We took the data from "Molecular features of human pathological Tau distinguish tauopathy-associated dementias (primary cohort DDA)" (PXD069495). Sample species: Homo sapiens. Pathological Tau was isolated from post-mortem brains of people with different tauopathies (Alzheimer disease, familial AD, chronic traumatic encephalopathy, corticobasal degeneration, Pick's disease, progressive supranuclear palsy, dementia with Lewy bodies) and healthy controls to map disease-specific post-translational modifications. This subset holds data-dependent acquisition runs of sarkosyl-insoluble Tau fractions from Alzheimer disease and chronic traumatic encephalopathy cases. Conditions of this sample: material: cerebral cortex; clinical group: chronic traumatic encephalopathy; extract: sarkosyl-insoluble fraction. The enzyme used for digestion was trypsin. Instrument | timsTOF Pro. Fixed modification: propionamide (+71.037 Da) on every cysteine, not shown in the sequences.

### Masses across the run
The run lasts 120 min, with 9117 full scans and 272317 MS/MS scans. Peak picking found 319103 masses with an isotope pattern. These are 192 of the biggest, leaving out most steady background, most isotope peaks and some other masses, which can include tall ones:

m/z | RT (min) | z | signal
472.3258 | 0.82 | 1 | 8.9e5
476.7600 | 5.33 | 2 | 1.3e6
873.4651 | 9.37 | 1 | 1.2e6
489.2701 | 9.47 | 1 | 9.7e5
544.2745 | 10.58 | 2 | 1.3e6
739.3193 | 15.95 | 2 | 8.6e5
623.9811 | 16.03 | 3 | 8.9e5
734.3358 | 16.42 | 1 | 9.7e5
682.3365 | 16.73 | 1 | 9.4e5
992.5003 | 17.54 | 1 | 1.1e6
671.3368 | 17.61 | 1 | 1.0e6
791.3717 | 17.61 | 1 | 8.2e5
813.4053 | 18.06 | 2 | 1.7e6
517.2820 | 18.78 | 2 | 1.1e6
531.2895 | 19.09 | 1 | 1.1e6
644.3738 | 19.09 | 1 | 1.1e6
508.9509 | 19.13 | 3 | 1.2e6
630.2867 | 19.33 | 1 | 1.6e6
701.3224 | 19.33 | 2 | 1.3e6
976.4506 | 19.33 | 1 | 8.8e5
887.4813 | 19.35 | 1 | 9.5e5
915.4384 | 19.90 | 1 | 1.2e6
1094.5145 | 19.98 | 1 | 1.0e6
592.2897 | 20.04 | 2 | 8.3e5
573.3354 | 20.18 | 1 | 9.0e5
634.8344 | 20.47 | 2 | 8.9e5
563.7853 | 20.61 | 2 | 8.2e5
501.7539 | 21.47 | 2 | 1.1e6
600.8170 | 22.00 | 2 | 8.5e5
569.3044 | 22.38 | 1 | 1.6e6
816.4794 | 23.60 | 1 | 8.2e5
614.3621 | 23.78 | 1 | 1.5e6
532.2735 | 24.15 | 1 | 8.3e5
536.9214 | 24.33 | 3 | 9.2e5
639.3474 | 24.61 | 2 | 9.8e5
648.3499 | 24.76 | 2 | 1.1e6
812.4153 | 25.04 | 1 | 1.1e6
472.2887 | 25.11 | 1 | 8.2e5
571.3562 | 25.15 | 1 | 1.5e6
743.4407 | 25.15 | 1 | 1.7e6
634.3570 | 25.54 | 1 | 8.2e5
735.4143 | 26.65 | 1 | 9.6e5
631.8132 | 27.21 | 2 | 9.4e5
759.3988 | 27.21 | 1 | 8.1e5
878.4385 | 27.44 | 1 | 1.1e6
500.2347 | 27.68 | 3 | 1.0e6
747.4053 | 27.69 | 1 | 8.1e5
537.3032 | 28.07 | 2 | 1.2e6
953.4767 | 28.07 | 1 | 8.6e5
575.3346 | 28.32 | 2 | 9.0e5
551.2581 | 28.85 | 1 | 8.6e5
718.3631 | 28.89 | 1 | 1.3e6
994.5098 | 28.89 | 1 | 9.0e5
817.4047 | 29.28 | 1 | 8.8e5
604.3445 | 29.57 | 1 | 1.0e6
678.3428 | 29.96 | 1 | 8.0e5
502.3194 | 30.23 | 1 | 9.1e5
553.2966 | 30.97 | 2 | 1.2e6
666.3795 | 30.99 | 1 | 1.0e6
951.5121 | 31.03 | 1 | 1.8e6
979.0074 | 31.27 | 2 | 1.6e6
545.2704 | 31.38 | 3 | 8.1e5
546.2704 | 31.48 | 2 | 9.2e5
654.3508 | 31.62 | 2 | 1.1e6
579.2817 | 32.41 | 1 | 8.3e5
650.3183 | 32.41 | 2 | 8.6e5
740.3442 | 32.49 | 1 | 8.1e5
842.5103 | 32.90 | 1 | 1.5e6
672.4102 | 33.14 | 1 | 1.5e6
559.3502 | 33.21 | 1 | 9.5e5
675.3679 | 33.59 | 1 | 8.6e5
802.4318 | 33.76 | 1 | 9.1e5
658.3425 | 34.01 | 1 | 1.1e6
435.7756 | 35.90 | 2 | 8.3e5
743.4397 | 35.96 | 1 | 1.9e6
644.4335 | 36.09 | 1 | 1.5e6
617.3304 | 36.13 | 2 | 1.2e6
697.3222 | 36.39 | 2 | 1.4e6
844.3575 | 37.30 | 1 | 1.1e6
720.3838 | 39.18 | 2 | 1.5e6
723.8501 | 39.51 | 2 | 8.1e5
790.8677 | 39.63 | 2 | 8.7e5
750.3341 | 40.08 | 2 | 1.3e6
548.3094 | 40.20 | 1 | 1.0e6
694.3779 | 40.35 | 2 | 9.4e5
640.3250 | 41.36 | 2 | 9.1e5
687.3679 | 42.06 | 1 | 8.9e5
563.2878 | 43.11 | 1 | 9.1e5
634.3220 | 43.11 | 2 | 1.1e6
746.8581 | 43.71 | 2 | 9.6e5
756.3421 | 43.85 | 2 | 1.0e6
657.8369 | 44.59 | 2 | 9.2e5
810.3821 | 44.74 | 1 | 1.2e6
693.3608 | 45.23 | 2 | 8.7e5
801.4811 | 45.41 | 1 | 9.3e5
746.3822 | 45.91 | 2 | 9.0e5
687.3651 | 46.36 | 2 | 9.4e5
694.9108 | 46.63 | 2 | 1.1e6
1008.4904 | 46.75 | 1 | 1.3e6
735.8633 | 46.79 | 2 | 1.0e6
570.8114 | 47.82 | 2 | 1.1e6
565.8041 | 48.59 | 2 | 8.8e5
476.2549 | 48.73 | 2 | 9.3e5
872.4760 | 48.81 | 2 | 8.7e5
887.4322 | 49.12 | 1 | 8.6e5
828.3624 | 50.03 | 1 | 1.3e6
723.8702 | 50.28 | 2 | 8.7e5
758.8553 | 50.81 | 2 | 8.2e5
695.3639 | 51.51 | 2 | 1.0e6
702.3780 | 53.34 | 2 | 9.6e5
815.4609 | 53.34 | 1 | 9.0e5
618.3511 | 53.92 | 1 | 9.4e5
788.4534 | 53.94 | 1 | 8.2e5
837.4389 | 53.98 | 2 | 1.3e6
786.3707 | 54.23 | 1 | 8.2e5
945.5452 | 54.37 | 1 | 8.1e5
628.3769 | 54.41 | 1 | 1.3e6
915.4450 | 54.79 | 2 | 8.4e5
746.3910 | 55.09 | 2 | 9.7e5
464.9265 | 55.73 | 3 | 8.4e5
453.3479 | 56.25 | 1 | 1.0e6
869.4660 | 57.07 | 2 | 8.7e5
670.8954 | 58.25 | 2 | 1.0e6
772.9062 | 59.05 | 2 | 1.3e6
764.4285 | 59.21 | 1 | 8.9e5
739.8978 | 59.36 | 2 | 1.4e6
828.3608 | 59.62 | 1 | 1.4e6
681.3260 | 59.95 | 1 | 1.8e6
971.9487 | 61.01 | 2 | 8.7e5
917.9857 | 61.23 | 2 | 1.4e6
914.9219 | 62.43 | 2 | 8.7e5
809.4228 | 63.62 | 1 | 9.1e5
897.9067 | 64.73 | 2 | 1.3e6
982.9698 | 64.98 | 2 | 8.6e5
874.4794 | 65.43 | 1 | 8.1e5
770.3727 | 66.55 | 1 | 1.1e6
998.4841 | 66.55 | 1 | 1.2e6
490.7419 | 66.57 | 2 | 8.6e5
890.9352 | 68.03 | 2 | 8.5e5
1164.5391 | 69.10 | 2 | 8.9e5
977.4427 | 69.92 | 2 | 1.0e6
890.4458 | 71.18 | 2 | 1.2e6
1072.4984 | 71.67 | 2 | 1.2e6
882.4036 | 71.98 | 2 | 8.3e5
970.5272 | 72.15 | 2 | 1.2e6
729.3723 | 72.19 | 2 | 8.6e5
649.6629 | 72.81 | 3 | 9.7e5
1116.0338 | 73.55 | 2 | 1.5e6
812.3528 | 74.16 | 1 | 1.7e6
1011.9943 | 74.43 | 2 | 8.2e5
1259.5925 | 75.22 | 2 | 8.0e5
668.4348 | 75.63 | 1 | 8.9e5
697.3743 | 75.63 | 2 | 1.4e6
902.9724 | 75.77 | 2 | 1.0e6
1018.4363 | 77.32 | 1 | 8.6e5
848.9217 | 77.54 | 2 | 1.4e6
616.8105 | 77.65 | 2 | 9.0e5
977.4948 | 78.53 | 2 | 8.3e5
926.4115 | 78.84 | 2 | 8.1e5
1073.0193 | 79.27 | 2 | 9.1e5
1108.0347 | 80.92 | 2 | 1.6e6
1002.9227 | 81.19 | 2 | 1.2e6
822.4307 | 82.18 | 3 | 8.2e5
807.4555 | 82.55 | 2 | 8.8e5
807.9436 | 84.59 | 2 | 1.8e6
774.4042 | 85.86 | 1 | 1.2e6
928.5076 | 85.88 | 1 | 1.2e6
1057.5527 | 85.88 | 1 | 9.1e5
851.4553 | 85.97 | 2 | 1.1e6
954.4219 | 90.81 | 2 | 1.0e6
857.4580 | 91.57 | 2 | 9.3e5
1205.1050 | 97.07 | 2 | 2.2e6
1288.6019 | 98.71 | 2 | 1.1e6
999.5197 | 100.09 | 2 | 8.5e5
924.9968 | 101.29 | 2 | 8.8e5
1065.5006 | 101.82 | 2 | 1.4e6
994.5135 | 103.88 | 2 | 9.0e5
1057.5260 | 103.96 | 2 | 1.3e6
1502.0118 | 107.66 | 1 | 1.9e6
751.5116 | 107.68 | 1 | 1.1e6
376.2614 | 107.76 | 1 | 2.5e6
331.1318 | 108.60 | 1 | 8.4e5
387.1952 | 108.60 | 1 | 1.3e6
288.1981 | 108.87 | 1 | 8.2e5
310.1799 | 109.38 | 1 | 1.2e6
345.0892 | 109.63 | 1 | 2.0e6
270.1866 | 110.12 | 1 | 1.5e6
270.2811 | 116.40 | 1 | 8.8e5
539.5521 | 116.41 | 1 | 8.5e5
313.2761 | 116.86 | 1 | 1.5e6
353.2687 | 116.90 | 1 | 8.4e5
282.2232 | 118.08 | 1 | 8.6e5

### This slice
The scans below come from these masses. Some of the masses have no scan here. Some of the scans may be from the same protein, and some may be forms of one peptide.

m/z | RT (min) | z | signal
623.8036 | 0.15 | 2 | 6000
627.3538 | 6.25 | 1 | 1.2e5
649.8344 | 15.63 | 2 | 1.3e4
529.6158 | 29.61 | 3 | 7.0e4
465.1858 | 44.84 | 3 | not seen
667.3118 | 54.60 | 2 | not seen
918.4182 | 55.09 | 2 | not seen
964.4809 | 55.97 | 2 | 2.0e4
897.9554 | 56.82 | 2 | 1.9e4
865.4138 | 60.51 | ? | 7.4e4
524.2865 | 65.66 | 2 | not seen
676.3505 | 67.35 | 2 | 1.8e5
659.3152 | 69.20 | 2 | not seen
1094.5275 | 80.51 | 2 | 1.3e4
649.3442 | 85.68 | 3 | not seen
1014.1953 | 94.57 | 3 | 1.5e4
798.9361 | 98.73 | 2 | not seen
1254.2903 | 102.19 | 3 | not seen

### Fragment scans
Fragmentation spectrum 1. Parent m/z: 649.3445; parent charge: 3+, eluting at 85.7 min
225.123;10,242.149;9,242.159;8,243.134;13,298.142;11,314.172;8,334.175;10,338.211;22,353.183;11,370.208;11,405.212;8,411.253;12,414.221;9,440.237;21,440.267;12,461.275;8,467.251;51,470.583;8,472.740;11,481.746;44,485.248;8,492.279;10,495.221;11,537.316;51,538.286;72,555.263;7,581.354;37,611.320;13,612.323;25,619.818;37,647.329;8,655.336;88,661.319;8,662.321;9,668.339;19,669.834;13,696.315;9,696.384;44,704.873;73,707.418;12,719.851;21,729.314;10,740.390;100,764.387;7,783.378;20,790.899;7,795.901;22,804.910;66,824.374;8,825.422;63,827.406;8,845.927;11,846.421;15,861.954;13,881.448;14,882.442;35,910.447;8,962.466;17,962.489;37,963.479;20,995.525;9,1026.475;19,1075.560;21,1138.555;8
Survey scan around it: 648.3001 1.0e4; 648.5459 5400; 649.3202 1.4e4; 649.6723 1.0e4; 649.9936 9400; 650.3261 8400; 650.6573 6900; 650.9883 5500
Top candidate: [Gln->pyro-Glu]-QLLEKEFSNLISLGTDR
Chance of being right: 0.75
From: Liprin-alpha-3 (PPFIA3, O75145), if the peptide is right
Matched peaks: y10 (1075.56) | y10^2+ (538.29) | y13^2+ (740.39) | y14^2+ (804.91) | b2 (225.12) | b3 (338.21) | b4 (467.25) | y14-H2O^2+ (795.90) | KEF internal (405.21)

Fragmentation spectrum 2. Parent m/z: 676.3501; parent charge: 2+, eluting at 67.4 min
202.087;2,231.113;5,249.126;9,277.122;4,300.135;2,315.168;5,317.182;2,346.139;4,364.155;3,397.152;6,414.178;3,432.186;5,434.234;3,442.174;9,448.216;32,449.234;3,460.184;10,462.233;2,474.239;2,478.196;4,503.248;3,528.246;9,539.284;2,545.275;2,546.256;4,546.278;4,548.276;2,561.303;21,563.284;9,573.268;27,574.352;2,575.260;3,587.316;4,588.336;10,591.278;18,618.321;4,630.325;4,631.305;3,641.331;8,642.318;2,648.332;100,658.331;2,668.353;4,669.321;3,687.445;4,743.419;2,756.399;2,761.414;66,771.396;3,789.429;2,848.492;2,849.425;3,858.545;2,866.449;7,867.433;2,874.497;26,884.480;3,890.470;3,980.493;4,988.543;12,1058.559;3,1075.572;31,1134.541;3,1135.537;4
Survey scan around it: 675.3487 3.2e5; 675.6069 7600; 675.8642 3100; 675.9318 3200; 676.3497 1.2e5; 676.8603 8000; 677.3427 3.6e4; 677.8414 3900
Top candidate: EFSNLISLGTDR
Chance of being right: 0.99
From: Liprin-alpha-3 (PPFIA3, O75145)
Matched peaks: y4 (448.22) | y5 (561.30) | y6 (648.33) | y7 (761.41) | y8 (874.50) | y9 (988.54) | y10 (1075.57) | b2 (277.12) | b3 (364.16) | b4 (478.20) | b5 (591.28) | y6-H2O (630.33) | y6-NH3 (631.31) | y7-H2O (743.42) | y10-NH3 (1058.56) | b3-H2O (346.14) | b4-H2O (460.18) | b5-H2O (573.27) | a2 (249.13) | a5 (563.28) | SNL internal (315.17) | FSNL internal (462.23)

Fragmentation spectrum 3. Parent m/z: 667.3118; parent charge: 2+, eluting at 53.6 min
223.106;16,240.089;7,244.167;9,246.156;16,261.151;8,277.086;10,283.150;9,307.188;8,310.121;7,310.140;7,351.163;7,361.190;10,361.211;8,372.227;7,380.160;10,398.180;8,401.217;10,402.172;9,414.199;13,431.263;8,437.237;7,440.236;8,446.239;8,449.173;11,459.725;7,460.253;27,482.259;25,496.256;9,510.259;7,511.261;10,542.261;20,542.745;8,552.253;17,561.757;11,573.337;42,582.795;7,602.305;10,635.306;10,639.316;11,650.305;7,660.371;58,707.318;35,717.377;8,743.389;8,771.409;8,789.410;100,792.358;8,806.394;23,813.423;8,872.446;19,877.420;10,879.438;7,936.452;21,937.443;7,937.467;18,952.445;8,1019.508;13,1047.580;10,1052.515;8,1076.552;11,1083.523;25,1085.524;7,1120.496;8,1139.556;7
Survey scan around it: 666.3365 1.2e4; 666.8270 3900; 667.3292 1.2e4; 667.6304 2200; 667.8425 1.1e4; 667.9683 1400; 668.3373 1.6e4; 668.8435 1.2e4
Top candidate: SYFM[Oxidation]ESLVDAR
Chance of being right: 0.99
From: Liprin-alpha-3 (PPFIA3, O75145)
Matched peaks: y2 (246.16) | y3 (361.19) | y4 (460.25) | y5 (573.34) | y6 (660.37) | y7 (789.41) | y8 (936.45) | y9 (1083.52) | y9^2+ (542.26) | y7-H2O (771.41) | y8-CH4SO (872.45) | y8-H2O^2+ (459.73) | b3-H2O (380.16) | a2 (223.11) | M[Oxidation]E internal (277.09)

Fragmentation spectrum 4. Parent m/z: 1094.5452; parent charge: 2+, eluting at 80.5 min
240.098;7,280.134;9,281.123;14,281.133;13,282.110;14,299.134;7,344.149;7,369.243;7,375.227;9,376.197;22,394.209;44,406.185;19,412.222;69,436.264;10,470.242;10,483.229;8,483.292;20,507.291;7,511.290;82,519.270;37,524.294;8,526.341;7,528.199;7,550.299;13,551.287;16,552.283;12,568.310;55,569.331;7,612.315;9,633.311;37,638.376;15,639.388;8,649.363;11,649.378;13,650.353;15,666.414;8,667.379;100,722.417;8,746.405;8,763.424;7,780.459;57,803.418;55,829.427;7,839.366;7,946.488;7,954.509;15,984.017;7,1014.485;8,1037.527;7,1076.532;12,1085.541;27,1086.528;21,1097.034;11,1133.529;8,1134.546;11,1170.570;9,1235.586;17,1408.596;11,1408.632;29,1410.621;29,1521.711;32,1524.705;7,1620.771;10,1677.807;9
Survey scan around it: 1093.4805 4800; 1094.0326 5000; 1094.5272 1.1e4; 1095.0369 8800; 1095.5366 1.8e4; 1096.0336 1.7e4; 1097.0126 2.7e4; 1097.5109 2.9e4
Top candidate: NPSIVGVLCTDSQGLNLGCR
Chance of being right: 0.99
From: Ragulator complex protein LAMTOR5 (LAMTOR5, O43504)
Matched peaks: y3 (406.19) | y4 (519.27) | y5 (633.31) | y6 (746.41) | y7 (803.42) | y10 (1133.53) | y12 (1408.63) | y13 (1521.71) | y14 (1620.77) | y15 (1677.81) | y19^2+ (1037.53) | b3 (299.13) | b4 (412.22) | b5 (511.29) | b6 (568.31) | b7 (667.38) | b8 (780.46) | b9 (954.51) | b11 (1170.57) | b3-H2O (281.12) | b3-NH3 (282.11) | b4-H2O (394.21) | b6-H2O (550.30) | b6-NH3 (551.29) | b7-H2O (649.36) | b7-NH3 (650.35) | b8-NH3 (763.42) | a5 (483.29) | parent-H2O^2+ (1085.54)

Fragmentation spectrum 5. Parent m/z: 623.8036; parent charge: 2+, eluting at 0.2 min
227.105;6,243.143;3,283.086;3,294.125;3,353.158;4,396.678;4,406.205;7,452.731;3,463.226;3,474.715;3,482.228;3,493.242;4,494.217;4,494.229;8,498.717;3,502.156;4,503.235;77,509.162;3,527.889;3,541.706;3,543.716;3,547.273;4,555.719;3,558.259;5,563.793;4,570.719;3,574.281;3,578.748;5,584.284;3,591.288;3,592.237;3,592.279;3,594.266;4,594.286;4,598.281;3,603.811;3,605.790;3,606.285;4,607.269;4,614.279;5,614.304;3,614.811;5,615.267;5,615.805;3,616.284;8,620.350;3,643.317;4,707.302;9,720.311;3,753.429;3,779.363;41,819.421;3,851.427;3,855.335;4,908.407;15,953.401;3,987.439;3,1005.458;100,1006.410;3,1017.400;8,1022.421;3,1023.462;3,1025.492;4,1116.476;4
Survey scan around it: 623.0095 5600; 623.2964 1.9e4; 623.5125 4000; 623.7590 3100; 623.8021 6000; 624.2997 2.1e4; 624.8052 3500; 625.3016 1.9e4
Top candidate: LQPEGQTSGSSR
Chance of being right: 0.99
From: Liprin-alpha-3 (PPFIA3, O75145)
Matched peaks: y4 (406.21) | y5 (493.24) | y6 (594.29) | y8 (779.36) | y9 (908.41) | y10 (1005.46) | y10^2+ (503.24) | y7-NH3^2+ (353.16) | y10-H2O (987.44) | y10-H2O^2+ (494.23) | y11-H2O^2+ (558.26) | PE internal (227.11)

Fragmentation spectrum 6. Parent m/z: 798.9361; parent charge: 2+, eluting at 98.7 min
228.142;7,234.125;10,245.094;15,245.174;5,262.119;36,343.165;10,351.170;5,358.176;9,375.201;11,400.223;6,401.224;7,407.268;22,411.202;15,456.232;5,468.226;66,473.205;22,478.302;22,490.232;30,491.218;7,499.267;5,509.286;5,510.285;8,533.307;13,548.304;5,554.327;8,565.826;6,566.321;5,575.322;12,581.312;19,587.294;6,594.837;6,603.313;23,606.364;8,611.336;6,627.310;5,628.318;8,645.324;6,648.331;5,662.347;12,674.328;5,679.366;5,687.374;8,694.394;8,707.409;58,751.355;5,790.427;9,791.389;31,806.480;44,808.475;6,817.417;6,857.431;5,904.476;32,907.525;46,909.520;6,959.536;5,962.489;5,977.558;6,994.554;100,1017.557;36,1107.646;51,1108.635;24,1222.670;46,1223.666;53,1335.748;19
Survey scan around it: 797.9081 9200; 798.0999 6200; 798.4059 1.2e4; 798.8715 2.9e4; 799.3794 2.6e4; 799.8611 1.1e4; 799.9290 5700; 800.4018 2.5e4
Top candidate: FNLDLSTVTQAFLK
Chance of being right: 0.99
From: Telomeric repeat-binding factor 2-interacting protein 1 (TERF2IP, Q9NYB0)
Matched peaks: y3 (407.27) | y4 (478.30) | y5 (606.36) | y6 (707.41) | y7 (806.48) | y8 (907.53) | y9 (994.55) | y10 (1107.65) | y10^2+ (554.33) | y11 (1222.67) | y12 (1335.75) | b2 (262.12) | b3 (375.20) | b4 (490.23) | b5 (603.31) | b7 (791.39) | b2-NH3 (245.09) | b3-NH3 (358.18) | b4-NH3 (473.21) | a2 (234.13) | a5 (575.32) | parent-NH3^2+ (790.43) | y11 13C (1223.67)

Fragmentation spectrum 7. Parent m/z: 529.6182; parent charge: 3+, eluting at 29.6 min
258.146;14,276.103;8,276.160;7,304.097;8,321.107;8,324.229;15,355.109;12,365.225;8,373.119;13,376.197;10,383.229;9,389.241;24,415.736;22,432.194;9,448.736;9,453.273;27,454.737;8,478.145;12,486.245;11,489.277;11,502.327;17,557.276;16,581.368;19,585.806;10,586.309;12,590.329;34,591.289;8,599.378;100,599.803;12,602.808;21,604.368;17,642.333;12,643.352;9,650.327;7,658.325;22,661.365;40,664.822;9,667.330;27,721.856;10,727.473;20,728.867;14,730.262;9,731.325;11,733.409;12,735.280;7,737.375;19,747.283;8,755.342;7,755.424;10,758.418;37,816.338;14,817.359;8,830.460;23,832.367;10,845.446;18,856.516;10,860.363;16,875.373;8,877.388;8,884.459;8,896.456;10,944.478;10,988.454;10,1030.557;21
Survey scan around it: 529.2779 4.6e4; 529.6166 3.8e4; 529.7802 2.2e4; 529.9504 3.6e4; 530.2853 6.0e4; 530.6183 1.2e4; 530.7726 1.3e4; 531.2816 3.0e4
Top candidate: [Delta:H(2)C(2)]-LKECCDKPLLEK
Chance of being right: 0.25
From: Albumin (ALB, P02769, Bos taurus), a common contaminant, if the peptide is right
Matched peaks: y2 (276.16) | y3 (389.24) | y4 (502.33) | y5 (599.38) | y6 (727.47) | b6 (860.36) | b7 (988.45) | b9^2+ (599.80) | y2-H2O (258.15) | y5-H2O (581.37) | b9-NH3^2+ (591.29) | a6 (832.37) | PLL internal (324.23) | KEC internal (432.19) | PLLE internal (453.27) | ECC internal (478.15)

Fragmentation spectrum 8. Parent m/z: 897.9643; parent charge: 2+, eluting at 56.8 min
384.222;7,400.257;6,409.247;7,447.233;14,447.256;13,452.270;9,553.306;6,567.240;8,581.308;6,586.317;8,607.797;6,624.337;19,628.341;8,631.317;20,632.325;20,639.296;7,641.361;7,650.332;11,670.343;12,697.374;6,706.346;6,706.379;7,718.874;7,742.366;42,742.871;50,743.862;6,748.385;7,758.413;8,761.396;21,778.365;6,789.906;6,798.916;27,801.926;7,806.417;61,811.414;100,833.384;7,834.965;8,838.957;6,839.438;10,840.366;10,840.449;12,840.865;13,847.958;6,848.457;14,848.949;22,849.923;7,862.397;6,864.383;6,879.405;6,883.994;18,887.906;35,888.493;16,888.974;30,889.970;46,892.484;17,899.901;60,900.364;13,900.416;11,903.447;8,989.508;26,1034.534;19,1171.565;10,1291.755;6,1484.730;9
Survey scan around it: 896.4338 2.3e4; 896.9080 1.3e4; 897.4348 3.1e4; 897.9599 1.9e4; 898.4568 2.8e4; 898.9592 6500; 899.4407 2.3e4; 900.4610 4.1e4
Top candidate: PTLPSGAHLDPYVAGSGR
Chance of being right: 0.99
From: Liprin-alpha-3 (PPFIA3, O75145)
Matched peaks: y5 (447.23) | y8 (806.42) | y10 (1034.53) | y13^2+ (650.33) | y15^2+ (742.37) | y16^2+ (798.92) | b4 (409.25) | b6 (553.31) | b7 (624.34) | b8 (761.40) | b10 (989.51) | y9-H2O (903.45) | y16-H2O^2+ (789.91) | y15^2+ 13C (742.87)

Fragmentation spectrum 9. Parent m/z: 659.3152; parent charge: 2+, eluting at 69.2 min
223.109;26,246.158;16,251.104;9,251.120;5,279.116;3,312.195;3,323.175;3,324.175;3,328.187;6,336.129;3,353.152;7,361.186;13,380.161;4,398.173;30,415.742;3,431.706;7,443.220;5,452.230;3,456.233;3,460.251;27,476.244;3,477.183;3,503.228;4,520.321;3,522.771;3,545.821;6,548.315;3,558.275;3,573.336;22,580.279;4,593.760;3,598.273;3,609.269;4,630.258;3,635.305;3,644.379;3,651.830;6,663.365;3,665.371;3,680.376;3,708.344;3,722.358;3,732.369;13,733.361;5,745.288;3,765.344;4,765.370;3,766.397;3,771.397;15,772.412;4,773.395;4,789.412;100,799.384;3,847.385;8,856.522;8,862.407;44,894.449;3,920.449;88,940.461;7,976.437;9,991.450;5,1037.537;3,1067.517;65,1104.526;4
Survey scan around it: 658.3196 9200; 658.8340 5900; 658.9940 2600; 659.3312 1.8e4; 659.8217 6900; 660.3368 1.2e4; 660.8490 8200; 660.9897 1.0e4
Compared with scan 3, this peptide measures about 15.99 Da lighter. Recurring here: that scan's y2, y3, y4, y5 and y7. Moved by the same mass: that scan's y8 to 920.45, y9 to 1067.52.
Top candidate: SYFMESLVDAR
Chance of being right: 0.99
From: Liprin-alpha-3 (PPFIA3, O75145)
Matched peaks: y2 (246.16) | y3 (361.19) | y4 (460.25) | y5 (573.34) | y7 (789.41) | y8 (920.45) | y9 (1067.52) | b2 (251.10) | b3 (398.17) | b6 (745.29) | y4-NH3 (443.22) | y7-H2O (771.40) | b3-H2O (380.16) | a2 (223.11) | FM-CO internal (251.12) | FM internal (279.12) | LVD internal (328.19)

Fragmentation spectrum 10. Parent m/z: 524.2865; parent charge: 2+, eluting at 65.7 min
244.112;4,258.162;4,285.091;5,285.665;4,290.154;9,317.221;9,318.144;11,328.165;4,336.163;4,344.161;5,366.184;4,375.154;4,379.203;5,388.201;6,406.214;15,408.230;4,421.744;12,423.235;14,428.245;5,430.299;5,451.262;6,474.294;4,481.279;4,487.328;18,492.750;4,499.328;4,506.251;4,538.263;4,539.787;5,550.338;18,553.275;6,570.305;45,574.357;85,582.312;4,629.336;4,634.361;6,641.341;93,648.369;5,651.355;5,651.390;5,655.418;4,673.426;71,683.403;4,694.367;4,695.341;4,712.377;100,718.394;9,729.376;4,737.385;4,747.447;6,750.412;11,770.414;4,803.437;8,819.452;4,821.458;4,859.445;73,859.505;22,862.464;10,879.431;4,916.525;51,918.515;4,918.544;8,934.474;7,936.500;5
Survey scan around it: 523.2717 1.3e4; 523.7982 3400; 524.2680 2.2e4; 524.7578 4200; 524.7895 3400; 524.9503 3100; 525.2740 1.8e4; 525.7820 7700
Top candidate: MGWVSGLGLK
Chance of being right: 0.99
From: Liprin-alpha-3 (PPFIA3, O75145)
Matched peaks: y3 (317.22) | y4 (430.30) | y5 (487.33) | y6 (574.36) | y7 (673.43) | y8 (859.51) | y9 (916.53) | b3 (375.15) | y7-H2O (655.42) | y8-NH3^2+ (421.74)

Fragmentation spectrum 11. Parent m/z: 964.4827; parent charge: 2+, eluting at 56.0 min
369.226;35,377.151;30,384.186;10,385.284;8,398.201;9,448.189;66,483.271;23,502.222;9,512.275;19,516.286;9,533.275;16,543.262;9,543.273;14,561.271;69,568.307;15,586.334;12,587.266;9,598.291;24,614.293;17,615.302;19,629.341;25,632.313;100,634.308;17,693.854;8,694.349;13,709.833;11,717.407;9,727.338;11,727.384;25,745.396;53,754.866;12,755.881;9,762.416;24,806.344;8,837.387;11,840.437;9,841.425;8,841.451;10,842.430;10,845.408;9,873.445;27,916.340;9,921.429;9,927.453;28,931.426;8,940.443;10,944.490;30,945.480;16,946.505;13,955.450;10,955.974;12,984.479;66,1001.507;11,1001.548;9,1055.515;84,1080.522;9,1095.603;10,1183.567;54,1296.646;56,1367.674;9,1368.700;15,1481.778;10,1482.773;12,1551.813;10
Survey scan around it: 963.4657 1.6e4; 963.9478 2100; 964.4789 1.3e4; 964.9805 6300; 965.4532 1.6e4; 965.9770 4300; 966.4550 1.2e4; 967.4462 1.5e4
Top candidate: M[Oxidation]TQALALQAGSLEDGGPPR
Chance of being right: 0.99
From: Liprin-alpha-3 (PPFIA3, O75145)
Matched peaks: y3 (369.23) | y5 (483.27) | y6 (598.29) | y7 (727.34) | y8 (840.44) | y9 (927.45) | y10 (984.48) | y11 (1055.52) | y12 (1183.57) | y13 (1296.65) | y14 (1367.67) | y16 (1551.81) | b3 (377.15) | b4 (448.19) | b5 (561.27) | b6 (632.31) | b7 (745.40) | b8 (873.45) | b9 (944.49) | b10 (1001.51) | b4-CH4SO (384.19) | b5-H2O (543.26) | b6-CH4SO (568.31) | b6-H2O (614.29) | b7-H2O (727.38) | a5 (533.28) | parent-NH3^2+ (955.97)

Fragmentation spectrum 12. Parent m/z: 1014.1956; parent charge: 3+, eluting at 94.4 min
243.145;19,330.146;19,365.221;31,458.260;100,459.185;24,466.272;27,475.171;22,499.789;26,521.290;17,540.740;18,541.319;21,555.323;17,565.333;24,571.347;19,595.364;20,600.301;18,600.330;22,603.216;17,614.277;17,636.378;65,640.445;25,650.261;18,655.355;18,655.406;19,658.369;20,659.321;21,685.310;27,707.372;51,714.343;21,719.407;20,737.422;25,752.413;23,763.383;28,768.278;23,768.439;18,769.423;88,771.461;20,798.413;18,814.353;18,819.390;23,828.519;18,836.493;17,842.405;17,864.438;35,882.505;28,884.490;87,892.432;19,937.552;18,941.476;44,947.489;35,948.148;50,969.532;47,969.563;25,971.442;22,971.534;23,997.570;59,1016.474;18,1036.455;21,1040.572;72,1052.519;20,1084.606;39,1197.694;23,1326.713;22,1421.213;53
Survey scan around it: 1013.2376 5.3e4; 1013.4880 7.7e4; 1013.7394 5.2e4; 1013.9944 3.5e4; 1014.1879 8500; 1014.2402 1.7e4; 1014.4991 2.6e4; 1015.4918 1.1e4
Top candidate: MAIAPTPGALHSDRSQTHTAIDPTPSVLR
Chance of being right: 0.50
Lower-ranked matches: DSIEVCLLSICGQLRPSMMQHLLRR (0.15); ILCEEMGAQHTALLLNTEVRWLSRGK with an M+1 precursor (0.10)
More than one sequence is compatible with the scan.
From: Putative PWWP domain-containing DNA repair factor 4 (PWWP4, A0A494C071), if the peptide is right
Matched peaks (top candidate): y5 (571.35) | y8 (884.49) | y9 (997.57) | y17^2+ (947.49)

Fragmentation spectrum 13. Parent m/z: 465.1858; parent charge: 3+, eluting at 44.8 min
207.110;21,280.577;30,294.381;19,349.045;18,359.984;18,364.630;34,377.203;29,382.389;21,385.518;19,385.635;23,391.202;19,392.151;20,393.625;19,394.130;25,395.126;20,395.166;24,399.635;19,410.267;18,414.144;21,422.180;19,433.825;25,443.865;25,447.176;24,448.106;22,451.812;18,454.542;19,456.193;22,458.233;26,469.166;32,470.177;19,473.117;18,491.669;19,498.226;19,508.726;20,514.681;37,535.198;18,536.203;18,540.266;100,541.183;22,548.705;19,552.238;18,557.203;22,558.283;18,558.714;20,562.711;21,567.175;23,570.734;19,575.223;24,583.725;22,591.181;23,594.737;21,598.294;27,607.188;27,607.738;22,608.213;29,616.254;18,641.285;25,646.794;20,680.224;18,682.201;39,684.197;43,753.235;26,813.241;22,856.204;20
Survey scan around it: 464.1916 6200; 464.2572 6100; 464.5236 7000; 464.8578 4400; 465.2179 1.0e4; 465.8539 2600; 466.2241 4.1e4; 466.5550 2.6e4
Top candidate: unknown

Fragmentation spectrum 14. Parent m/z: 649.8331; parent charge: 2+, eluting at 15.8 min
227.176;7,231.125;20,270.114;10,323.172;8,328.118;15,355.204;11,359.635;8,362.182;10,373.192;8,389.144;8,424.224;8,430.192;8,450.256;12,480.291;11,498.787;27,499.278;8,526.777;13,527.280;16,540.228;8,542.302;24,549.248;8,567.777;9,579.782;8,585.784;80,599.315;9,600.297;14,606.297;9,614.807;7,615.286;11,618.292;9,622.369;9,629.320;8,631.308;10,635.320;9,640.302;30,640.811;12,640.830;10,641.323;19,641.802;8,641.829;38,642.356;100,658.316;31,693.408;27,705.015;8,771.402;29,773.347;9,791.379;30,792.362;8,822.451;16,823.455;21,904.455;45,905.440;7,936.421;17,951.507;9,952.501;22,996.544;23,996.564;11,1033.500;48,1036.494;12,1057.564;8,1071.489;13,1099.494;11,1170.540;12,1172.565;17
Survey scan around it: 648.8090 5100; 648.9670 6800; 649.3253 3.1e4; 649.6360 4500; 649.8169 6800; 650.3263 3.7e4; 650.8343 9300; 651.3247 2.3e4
Top candidate: KHELLEEACR
Chance of being right: 0.99
From: Liprin-alpha-3 (PPFIA3, O75145)
Matched peaks: y4 (549.25) | y6 (791.38) | y7 (904.46) | y8 (1033.50) | y9 (1170.54) | y9^2+ (585.78) | y6-H2O (773.35) | parent-H2O^2+ (640.83) | parent-NH3^2+ (641.32)

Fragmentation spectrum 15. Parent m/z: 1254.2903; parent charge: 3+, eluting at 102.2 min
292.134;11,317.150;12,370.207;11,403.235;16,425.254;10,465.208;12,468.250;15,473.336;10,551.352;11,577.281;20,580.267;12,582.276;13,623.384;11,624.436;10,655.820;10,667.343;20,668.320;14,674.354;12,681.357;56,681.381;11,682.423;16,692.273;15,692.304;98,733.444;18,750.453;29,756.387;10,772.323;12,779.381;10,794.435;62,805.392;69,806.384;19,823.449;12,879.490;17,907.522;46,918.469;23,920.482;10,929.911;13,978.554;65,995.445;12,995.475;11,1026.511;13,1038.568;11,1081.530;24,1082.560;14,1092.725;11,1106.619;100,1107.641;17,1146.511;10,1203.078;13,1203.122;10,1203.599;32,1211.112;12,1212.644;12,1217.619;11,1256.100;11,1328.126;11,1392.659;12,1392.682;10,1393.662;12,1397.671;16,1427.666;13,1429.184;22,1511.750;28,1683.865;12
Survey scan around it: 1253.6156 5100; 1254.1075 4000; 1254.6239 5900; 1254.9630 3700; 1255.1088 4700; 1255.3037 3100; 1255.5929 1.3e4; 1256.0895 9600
Top candidate: VQEPGAVLLAQPGEALAEASGDFISTQYILDCVER
Chance of being right: 0.90
From: Telomeric repeat-binding factor 2-interacting protein 1 (TERF2IP, Q9NYB0)
Matched peaks: y3 (403.24) | y4 (577.28) | y5 (692.30) | y6 (805.39) | y7 (918.47) | y8 (1081.53) | y10^2+ (655.82) | y11 (1397.67) | y24^2+ (1328.13) | y26^2+ (1427.67) | b7 (681.36) | b8 (794.44) | b9 (907.52) | b10 (978.55) | b11 (1106.62) | PGAVLL internal (551.35)

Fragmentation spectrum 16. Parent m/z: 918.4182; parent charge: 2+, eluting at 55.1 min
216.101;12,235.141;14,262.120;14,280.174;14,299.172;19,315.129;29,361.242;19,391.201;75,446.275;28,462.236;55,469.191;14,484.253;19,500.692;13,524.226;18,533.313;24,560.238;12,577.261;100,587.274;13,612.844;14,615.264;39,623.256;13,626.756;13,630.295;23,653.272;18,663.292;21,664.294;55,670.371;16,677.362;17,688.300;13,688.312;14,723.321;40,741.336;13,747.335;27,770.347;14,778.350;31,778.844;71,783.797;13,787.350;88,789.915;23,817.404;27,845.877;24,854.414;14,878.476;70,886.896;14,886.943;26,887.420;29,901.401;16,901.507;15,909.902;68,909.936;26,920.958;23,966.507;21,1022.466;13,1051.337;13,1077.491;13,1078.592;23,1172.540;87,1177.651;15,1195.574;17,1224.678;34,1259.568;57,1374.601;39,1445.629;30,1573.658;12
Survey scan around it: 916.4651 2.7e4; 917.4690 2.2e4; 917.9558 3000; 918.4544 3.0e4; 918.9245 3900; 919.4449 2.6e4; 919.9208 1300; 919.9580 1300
Top candidate: YVQADSPEEM[Oxidation]HSWIK
Chance of being right: 0.99
From: Pleckstrin homology domain-containing family A member 1 (PLEKHA1, Q9HB21)
Matched peaks: y3 (446.28) | y4 (533.31) | y5 (670.37) | y6 (817.40) | y9 (1172.54) | y10 (1259.57) | y10^2+ (630.30) | y11 (1374.60) | y12 (1445.63) | y12^2+ (723.32) | y13^2+ (787.35) | b3 (391.20) | b4 (462.24) | b5 (577.26) | b6 (664.29) | y10-CH4SO (1195.57) | y13-H2O^2+ (778.35) | y13-NH3^2+ (778.84) | b5-NH3 (560.24) | a2 (235.14) | parent-NH3^2+ (909.90) | VQA internal (299.17) | QAD internal (315.13)

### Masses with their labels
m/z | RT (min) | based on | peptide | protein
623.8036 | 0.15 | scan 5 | LQPEGQTSGSSR | PPFIA3
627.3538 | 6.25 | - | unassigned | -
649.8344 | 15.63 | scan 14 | KHELLEEACR | PPFIA3
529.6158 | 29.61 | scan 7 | [Delta:H(2)C(2)]-LKECCDKPLLEK (only a guess) | ALB of Bos taurus, a contaminant, if the peptide is right
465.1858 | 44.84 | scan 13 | unassigned | -
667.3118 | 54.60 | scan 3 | SYFM[Oxidation]ESLVDAR | PPFIA3
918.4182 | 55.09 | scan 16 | YVQADSPEEM[Oxidation]HSWIK | PLEKHA1
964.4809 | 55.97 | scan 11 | M[Oxidation]TQALALQAGSLEDGGPPR | PPFIA3
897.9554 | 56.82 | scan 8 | PTLPSGAHLDPYVAGSGR | PPFIA3
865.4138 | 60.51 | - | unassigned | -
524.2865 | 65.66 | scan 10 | MGWVSGLGLK | PPFIA3
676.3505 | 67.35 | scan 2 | EFSNLISLGTDR | PPFIA3
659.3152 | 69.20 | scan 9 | SYFMESLVDAR | PPFIA3
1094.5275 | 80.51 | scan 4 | NPSIVGVLCTDSQGLNLGCR | LAMTOR5
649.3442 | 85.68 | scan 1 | [Gln->pyro-Glu]-QLLEKEFSNLISLGTDR (uncertain) | PPFIA3, if the peptide is right
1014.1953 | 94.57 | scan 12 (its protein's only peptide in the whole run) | MAIAPTPGALHSDRSQTHTAIDPTPSVLR (only a guess) | PWWP4, if the peptide is right (rests on one peptide)
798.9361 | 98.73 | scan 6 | FNLDLSTVTQAFLK | TERF2IP
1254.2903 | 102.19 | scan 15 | VQEPGAVLLAQPGEALAEASGDFISTQYILDCVER | TERF2IP

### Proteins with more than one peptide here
- Scans 2, 3, 5, 8, 9, 10, 11 and 14: 7 peptides of Liprin-alpha-3 (PPFIA3, O75145). These scans cover residues 522-539, 727-745, 821-830, 972-982, 1047-1056, 1103-1114 and 1172-1183 of its 1194 residues. Scan 1 may belong here too.
- Scans 6 and 15: 2 peptides of Telomeric repeat-binding factor 2-interacting protein 1 (TERF2IP, Q9NYB0). These scans cover residues 56-90 and 325-338 of its 399 residues.